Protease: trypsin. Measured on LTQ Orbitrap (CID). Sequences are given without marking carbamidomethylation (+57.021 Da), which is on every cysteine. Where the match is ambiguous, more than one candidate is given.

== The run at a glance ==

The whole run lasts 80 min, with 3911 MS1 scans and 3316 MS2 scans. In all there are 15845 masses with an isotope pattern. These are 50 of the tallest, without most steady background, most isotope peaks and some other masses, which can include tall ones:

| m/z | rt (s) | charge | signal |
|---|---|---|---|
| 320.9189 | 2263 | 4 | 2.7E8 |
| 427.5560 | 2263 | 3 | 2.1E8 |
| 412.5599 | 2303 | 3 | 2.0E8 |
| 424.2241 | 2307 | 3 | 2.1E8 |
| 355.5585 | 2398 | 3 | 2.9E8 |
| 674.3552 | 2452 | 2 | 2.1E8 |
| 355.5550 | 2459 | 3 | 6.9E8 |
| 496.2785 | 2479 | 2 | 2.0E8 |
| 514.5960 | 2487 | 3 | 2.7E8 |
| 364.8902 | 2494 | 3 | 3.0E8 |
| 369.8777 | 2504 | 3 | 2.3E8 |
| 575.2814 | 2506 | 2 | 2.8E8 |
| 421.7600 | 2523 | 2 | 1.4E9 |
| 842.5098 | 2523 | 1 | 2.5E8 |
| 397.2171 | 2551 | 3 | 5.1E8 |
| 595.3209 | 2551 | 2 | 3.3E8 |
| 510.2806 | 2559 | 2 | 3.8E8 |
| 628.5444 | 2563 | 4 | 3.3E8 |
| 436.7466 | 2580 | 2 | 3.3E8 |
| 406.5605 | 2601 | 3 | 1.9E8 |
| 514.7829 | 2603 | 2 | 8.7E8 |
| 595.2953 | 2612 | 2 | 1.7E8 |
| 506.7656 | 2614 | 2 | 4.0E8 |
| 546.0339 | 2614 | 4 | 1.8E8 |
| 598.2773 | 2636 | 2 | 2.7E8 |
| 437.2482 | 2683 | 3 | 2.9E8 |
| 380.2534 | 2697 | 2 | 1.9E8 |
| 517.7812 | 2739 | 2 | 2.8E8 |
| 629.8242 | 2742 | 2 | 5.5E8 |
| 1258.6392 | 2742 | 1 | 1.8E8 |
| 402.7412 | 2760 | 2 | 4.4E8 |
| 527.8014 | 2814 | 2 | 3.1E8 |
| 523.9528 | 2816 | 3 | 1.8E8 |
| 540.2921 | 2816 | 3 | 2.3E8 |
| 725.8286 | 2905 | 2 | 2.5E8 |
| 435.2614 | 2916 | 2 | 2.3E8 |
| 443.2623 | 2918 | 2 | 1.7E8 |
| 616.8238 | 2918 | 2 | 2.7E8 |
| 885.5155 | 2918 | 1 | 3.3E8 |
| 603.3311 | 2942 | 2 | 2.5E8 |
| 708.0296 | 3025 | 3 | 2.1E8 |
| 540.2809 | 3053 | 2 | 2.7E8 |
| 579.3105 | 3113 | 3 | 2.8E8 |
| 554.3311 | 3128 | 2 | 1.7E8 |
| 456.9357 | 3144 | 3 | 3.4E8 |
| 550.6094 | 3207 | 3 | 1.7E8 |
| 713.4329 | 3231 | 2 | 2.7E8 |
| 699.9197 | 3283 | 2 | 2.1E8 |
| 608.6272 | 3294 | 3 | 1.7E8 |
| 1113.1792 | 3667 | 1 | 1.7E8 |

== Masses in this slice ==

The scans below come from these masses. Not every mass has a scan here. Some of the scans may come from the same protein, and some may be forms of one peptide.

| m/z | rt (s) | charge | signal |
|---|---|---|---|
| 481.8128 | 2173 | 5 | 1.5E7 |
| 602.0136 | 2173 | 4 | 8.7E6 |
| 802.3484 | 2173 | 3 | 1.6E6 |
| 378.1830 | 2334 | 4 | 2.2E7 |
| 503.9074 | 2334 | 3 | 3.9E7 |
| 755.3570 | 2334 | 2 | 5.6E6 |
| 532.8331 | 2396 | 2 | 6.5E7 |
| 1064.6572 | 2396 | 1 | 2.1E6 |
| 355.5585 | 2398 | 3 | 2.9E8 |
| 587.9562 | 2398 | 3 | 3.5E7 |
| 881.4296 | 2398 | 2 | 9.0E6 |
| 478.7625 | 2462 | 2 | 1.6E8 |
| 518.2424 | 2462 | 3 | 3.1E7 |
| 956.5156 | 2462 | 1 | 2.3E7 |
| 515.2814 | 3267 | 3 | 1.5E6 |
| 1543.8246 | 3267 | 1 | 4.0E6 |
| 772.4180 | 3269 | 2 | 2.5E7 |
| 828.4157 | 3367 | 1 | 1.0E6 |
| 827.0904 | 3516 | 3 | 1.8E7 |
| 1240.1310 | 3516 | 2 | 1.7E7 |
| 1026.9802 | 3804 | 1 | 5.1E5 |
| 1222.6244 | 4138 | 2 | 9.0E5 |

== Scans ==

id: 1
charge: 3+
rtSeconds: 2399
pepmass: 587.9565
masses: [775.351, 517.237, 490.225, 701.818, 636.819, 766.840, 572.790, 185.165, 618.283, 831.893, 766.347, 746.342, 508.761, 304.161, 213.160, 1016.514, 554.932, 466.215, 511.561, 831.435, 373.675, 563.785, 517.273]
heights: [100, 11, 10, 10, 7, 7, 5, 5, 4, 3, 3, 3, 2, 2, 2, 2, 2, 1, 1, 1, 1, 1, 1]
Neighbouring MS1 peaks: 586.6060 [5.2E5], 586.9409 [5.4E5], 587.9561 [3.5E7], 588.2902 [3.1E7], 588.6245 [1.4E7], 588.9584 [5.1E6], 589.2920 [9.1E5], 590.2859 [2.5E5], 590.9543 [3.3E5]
Interpretation: VLFGREEGQQQGEER - 0.99
Fragment annotation:
- a2+, 185.165
- b2+, 213.160
- y2+, 304.161
- y6++, 373.675
- y8++, 466.215
- y4+, 490.225
- b9++, 508.761
- y13+++, 517.237
- y14+++, 554.932
- b10-H2O++, 563.785
- b10++, 572.790
- y5+, 618.283
- b11++, 636.819
- y12++, 701.818
- y6+, 746.342
- y13-H2O++, 766.347
- y13-NH3++, 766.840
- y13++, 775.351
- b7+, 831.435
- y14++, 831.893
- b9+, 1016.514

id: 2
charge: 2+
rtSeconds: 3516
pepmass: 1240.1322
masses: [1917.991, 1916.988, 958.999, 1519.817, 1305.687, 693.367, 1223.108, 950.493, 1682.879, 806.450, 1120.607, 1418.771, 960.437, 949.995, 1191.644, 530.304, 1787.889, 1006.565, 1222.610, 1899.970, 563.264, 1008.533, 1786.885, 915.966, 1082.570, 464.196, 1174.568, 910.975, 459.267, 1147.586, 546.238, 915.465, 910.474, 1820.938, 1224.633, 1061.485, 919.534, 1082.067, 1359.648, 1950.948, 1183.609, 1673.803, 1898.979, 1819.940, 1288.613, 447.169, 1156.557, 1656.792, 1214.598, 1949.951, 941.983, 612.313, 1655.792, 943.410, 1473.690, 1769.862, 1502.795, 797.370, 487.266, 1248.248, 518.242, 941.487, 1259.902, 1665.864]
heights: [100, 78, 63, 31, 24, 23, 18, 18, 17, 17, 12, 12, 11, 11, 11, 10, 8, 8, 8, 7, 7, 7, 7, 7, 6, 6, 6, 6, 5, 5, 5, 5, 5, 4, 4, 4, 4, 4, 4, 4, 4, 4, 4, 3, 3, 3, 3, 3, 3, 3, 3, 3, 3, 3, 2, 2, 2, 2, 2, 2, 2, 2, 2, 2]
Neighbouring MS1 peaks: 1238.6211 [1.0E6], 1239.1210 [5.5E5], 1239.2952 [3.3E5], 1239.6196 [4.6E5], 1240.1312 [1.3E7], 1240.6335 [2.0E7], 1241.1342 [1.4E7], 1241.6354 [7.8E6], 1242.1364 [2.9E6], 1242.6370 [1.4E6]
Interpretation: NAMFVPHYTLNANSIIYALNGR - 0.99
Fragment annotation:
- b4-NH3+, 447.169
- y4+, 459.267
- b4+, 464.196
- y5+, 530.304
- b5-NH3+, 546.238
- b5+, 563.264
- internal PHYTL, 612.313
- y6+, 693.367
- b7+, 797.370
- y7+, 806.450
- y16++, 910.474
- y16++ isotope, 910.975
- y8+, 919.534
- b8-NH3+, 943.410
- y17-H2O++, 949.995
- y17-NH3++, 950.493
- y17++, 958.999
- b8+, 960.437
- y9+, 1006.565
- y18++, 1008.533
- b9+, 1061.485
- y19++, 1082.067
- y19++ isotope, 1082.570
- y10+, 1120.607
- y20++, 1147.586
- b10-H2O+, 1156.557
- b10+, 1174.568
- y11+, 1191.644
- b11+, 1288.613
- y12+, 1305.687
- b12+, 1359.648
- y13+, 1418.771
- b13+, 1473.690
- y14-NH3+, 1502.795
- y14+, 1519.817
- b15-H2O+, 1655.792
- b15-NH3+, 1656.792
- y15-NH3+, 1665.864
- b15+, 1673.803
- y15+, 1682.879
- b16-NH3+, 1769.862
- b16+, 1786.885
- b16+ isotope, 1787.889
- y16+, 1819.940
- y16+ isotope, 1820.938
- y17-H2O+, 1898.979
- y17-NH3+, 1899.970
- y17+, 1916.988
- y17+ isotope, 1917.991
- b17+, 1949.951
- b17+ isotope, 1950.948

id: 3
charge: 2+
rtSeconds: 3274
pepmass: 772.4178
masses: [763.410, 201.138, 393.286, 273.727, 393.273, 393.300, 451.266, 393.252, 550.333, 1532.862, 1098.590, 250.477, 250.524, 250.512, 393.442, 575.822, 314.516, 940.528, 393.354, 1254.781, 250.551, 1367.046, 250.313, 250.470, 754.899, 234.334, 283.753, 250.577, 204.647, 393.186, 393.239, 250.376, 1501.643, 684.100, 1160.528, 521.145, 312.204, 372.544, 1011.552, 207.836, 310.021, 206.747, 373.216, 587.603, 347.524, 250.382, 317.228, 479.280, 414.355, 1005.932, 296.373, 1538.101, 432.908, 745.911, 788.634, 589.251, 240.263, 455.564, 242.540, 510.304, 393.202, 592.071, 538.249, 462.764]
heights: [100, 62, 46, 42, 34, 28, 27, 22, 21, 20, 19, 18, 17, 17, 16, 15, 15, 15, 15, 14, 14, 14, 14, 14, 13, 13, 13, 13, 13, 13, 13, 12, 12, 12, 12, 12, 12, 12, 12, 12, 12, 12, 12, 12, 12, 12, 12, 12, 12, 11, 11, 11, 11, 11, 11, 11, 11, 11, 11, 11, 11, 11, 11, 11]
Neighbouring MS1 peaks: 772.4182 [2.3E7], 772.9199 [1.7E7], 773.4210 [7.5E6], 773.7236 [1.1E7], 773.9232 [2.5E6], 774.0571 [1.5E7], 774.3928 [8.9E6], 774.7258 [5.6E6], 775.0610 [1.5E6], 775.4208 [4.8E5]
Interpretation: QFGLSAQYVVLYR - 0.90
Fragment annotation:
- y3+, 451.266
- y4+, 550.333
- prec-H2O++, 763.410
- y7+, 940.528
- y8+, 1011.552
- y9+, 1098.590

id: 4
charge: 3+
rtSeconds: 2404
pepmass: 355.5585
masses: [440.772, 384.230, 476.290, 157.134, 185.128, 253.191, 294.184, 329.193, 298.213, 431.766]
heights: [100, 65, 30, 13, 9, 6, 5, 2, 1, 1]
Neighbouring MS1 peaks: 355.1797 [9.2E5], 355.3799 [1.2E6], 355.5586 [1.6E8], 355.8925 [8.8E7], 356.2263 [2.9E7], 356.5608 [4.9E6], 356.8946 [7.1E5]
Interpretation: LAIPVNKPGR - 0.90
Fragment annotation:
- a2+, 157.134
- b2+, 185.128
- y8+++, 294.184
- b3+, 298.213
- y3+, 329.193
- y7++, 384.230
- y8++, 440.772
- y9++, 476.290

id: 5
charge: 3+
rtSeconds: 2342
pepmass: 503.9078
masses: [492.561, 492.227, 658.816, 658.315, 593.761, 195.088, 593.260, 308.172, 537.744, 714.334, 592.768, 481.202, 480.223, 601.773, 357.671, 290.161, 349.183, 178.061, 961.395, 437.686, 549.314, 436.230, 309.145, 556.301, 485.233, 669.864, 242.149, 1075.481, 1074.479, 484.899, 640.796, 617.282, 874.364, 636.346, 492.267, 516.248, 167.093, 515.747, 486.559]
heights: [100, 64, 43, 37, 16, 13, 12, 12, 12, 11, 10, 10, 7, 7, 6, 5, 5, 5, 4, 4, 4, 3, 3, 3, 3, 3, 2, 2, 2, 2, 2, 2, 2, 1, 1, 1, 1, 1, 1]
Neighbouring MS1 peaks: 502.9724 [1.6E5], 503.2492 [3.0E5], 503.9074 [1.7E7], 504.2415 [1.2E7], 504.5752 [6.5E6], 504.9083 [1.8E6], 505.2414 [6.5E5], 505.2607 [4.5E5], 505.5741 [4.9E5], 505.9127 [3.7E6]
Interpretation: GHLQISCPHMSSR - 0.99
Fragment annotation:
- a2+, 167.093
- b2+, 195.088
- internal LQ, 242.149
- b3-H2O+, 290.161
- b3+, 308.172
- y5++, 309.145
- y3+, 349.183
- y6++, 357.671
- b4+, 436.230
- y7++, 437.686
- y4+, 480.223
- y8++, 481.202
- y12+++, 484.899
- y12+++ isotope, 485.233
- b9++, 515.747
- b9++ isotope, 516.248
- y9++, 537.744
- b5+, 549.314
- y10-H2O++, 592.768
- y10-NH3++, 593.260
- y10-NH3++ isotope, 593.761
- y10++, 601.773
- y5+, 617.282
- b6+, 636.346
- y11++, 658.315
- y11++ isotope, 658.816
- y6+, 714.334
- y7+, 874.364
- y8+, 961.395
- y9+, 1074.479
- y9+ isotope, 1075.481

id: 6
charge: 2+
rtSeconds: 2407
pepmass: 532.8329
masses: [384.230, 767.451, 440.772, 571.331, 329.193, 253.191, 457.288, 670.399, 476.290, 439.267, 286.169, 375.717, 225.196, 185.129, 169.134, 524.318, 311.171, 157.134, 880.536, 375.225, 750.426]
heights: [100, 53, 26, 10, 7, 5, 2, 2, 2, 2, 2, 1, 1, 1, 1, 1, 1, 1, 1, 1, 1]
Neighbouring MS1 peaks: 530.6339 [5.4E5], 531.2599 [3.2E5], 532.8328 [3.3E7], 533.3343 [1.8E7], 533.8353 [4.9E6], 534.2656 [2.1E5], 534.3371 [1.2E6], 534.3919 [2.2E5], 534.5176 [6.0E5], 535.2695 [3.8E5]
Same neutral mass as scan 4, at another charge and at about the same time. Recurring here: scan 4's b2+, y3+, y7++, y8++ and y9++.
Interpretation: LAIPVNKPGR - 0.99
Fragment annotation:
- a2+, 157.134
- b2+, 185.129
- y5++, 286.169
- internal PVN, 311.171
- y3+, 329.193
- y7-NH3++, 375.717
- y7++, 384.230
- internal PVNK, 439.267
- y8++, 440.772
- y4+, 457.288
- y9++, 476.290
- prec-NH3++, 524.318
- y5+, 571.331
- y6+, 670.399
- y7-NH3+, 750.426
- y7+, 767.451
- y8+, 880.536

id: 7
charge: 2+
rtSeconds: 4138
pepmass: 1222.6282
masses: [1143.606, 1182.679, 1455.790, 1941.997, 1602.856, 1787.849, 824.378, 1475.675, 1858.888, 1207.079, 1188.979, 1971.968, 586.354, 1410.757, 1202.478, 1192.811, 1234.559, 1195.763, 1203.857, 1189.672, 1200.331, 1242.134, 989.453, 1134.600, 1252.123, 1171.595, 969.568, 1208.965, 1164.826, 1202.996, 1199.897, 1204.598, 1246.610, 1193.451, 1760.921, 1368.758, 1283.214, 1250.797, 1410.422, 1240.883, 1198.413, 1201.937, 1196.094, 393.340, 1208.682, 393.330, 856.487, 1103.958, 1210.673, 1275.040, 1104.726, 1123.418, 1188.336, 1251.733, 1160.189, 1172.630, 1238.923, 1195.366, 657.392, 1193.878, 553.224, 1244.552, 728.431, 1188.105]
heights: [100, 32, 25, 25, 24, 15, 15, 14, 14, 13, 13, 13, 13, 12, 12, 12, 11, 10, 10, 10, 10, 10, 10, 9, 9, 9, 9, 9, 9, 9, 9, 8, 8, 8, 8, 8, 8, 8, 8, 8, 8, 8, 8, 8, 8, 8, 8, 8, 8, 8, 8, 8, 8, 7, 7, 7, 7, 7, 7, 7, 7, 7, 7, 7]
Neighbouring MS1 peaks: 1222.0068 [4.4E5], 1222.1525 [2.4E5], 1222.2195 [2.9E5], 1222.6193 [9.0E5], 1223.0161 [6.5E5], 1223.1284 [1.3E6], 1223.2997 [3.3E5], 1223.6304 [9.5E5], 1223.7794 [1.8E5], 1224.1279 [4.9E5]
Interpretation: [Carbamyl]-DPESVLSAFSWNVLQAALQTPK - 0.80
Fragment annotation:
- b5-H2O+, 553.224
- y5+, 586.354
- y6+, 657.392
- y7+, 728.431
- b8-H2O+, 824.378
- y8+, 856.487
- y9+, 969.568
- b9+, 989.453
- y21-H2O++, 1134.600
- y21++, 1143.606
- y11+, 1182.679
- b11-H2O+, 1244.552
- y12+, 1368.758
- y13+, 1455.790
- b13+, 1475.675
- y14+, 1602.856
- y16+, 1760.921
- b16+, 1787.849
- b17+, 1858.888
- b18+, 1971.968

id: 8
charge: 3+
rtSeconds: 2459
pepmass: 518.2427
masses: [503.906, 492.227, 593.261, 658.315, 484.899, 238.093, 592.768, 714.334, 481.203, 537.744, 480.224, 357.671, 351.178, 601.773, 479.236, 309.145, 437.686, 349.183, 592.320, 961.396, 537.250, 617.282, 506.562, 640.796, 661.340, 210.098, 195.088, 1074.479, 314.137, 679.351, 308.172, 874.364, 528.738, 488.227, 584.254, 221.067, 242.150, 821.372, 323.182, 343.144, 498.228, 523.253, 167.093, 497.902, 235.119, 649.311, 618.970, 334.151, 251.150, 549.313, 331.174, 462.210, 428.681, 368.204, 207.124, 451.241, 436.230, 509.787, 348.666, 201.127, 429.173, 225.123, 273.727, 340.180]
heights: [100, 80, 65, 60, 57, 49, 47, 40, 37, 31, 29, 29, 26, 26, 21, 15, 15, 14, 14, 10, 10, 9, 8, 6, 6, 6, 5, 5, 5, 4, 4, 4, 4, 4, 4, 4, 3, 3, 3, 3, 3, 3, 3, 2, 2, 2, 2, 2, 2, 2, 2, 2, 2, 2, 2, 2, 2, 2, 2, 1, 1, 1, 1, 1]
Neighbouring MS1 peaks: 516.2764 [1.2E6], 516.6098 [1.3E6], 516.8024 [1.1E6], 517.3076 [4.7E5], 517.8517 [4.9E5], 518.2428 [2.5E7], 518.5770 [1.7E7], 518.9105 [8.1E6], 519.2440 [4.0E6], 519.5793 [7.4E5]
Compared with scan 5, this peptide measures about 43.00 Da heavier. Shared peaks include scan 5's y7++, y8+, y8++, y9+, y9++, y10++, y11++ and y12+++. Moved by the same mass: scan 5's b2+ to 238.093, b3+ to 351.178, b4+ to 479.236, b5+ to 592.320, b6+ to 679.351.
Interpretation: [Carbamyl]-GHLQISCPHMSSR - 0.75
Fragment annotation:
- internal PH-CO, 207.124
- a2+, 210.098
- internal PH, 235.119
- b2+, 238.093
- internal LQ, 242.150
- internal HL, 251.150
- y5++, 309.145
- a3+, 323.182
- y3-H2O+, 331.174
- b6++, 340.180
- y6-H2O++, 348.666
- y3+, 349.183
- b3+, 351.178
- y6++, 357.671
- y7-H2O++, 428.681
- y7-NH3++, 429.173
- y7++, 437.686
- a4+, 451.241
- b4-NH3+, 462.210
- b4+, 479.236
- y4+, 480.224
- y8++, 481.203
- y12+++, 484.899
- b9-NH3++, 528.738
- b9++, 537.250
- y9++, 537.744
- b5+, 592.320
- y10-H2O++, 592.768
- y10-NH3++, 593.261
- y10++, 601.773
- y5+, 617.282
- y11-H2O++, 649.311
- y11++, 658.315
- b6-H2O+, 661.340
- b6+, 679.351
- y6+, 714.334
- b7-H2O+, 821.372
- y7+, 874.364
- y8+, 961.396
- y9+, 1074.479

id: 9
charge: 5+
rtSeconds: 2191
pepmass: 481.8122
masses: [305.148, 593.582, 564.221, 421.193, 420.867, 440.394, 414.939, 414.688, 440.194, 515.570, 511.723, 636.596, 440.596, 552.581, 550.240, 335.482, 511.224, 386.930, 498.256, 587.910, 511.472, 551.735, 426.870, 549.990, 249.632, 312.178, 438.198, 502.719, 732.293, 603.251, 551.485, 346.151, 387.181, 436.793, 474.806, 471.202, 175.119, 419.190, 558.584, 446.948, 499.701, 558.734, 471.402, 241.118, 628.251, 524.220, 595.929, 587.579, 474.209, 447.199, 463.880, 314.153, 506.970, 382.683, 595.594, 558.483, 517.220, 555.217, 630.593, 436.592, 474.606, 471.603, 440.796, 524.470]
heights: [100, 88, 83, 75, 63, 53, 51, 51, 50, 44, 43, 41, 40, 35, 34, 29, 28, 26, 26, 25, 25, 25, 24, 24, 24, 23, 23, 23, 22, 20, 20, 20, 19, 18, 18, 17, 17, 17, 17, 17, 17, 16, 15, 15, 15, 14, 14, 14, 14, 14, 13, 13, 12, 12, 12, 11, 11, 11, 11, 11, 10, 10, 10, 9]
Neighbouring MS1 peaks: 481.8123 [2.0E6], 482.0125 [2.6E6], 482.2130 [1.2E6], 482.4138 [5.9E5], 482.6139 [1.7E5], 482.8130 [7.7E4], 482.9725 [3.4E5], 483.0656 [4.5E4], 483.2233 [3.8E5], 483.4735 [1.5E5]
Interpretation: [Gln->pyro-Glu]-QPHQEEEHEQKEEHEWHR - 0.99
Fragment annotation:
- y1+, 175.119
- y3-NH3++, 241.118
- y3++, 249.632
- y4-H2O++, 305.148
- y2+, 312.178
- y4++, 314.153
- b3+, 346.151
- y5++, 382.683
- y9+++, 426.870
- y6-H2O++, 438.198
- y16^5, 440.194
- y16^5 isotope, 440.394
- y16^5 2nd isotope, 440.596
- y16^5 3rd isotope, 440.796
- y6++, 447.199
- b4+, 474.209
- y3+, 498.256
- b8++, 499.701
- y7-H2O++, 502.719
- y7++, 511.723
- y11+++, 515.570
- b9-H2O++, 555.217
- y12+++, 558.584
- b9++, 564.221
- b14+++, 593.582
- b5+, 603.251
- b10++, 628.251
- b15+++, 636.596
- b6+, 732.293

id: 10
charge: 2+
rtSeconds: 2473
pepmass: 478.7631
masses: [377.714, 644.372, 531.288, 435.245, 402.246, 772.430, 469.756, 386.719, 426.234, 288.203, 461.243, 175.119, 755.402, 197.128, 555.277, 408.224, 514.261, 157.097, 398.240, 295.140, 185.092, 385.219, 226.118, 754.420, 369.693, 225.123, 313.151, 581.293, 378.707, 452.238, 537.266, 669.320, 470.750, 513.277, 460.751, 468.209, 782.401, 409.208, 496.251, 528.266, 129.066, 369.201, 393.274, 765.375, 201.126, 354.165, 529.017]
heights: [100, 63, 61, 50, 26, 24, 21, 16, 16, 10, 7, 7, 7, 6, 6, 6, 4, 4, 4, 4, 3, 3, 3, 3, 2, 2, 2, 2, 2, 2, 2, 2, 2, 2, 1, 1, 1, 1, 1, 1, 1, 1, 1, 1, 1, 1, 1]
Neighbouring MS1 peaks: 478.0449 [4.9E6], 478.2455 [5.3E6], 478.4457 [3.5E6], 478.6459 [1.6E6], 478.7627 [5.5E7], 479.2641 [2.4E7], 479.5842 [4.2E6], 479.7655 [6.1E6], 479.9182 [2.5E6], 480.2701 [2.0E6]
Interpretation: SPQLENLR - 0.99
Fragment annotation:
- a2+, 157.097
- y1+, 175.119
- b2+, 185.092
- internal PQ, 226.118
- y2+, 288.203
- b3-H2O+, 295.140
- b3+, 313.151
- y6-H2O++, 377.714
- y3-NH3+, 385.219
- y6++, 386.719
- a4+, 398.240
- y3+, 402.246
- b4-H2O+, 408.224
- b4-NH3+, 409.208
- b4+, 426.234
- y7++, 435.245
- prec-H2O++, 469.756
- y4-H2O+, 513.277
- y4-NH3+, 514.261
- y4+, 531.288
- b5-H2O+, 537.266
- b5+, 555.277
- y5+, 644.372
- b6+, 669.320
- y6-H2O+, 754.420
- y6-NH3+, 755.402
- b7-NH3+, 765.375
- y6+, 772.430
- b7+, 782.401

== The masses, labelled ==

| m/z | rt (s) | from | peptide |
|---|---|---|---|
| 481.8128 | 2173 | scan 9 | [Gln->pyro-Glu]-QPHQEEEHEQKEEHEWHR |
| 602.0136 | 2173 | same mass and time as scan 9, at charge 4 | [Gln->pyro-Glu]-QPHQEEEHEQKEEHEWHR |
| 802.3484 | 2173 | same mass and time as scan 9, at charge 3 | [Gln->pyro-Glu]-QPHQEEEHEQKEEHEWHR |
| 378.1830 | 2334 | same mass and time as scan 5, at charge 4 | GHLQISCPHMSSR |
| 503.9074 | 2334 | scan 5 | GHLQISCPHMSSR |
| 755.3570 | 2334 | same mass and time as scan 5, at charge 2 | GHLQISCPHMSSR |
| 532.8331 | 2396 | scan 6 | LAIPVNKPGR |
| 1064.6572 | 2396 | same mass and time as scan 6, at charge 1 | LAIPVNKPGR |
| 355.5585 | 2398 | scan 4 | LAIPVNKPGR |
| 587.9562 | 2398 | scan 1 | VLFGREEGQQQGEER |
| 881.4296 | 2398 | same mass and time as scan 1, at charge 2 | VLFGREEGQQQGEER |
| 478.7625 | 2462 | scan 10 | SPQLENLR |
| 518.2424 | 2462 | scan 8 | [Carbamyl]-GHLQISCPHMSSR (uncertain) |
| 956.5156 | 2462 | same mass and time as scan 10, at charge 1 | SPQLENLR |
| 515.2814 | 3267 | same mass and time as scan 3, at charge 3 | QFGLSAQYVVLYR |
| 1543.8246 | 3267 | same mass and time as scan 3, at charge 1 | QFGLSAQYVVLYR |
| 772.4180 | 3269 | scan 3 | QFGLSAQYVVLYR |
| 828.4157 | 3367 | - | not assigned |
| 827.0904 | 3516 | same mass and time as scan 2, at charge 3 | NAMFVPHYTLNANSIIYALNGR |
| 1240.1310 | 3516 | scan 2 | NAMFVPHYTLNANSIIYALNGR |
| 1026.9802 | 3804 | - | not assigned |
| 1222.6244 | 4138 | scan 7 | [Carbamyl]-DPESVLSAFSWNVLQAALQTPK (uncertain) |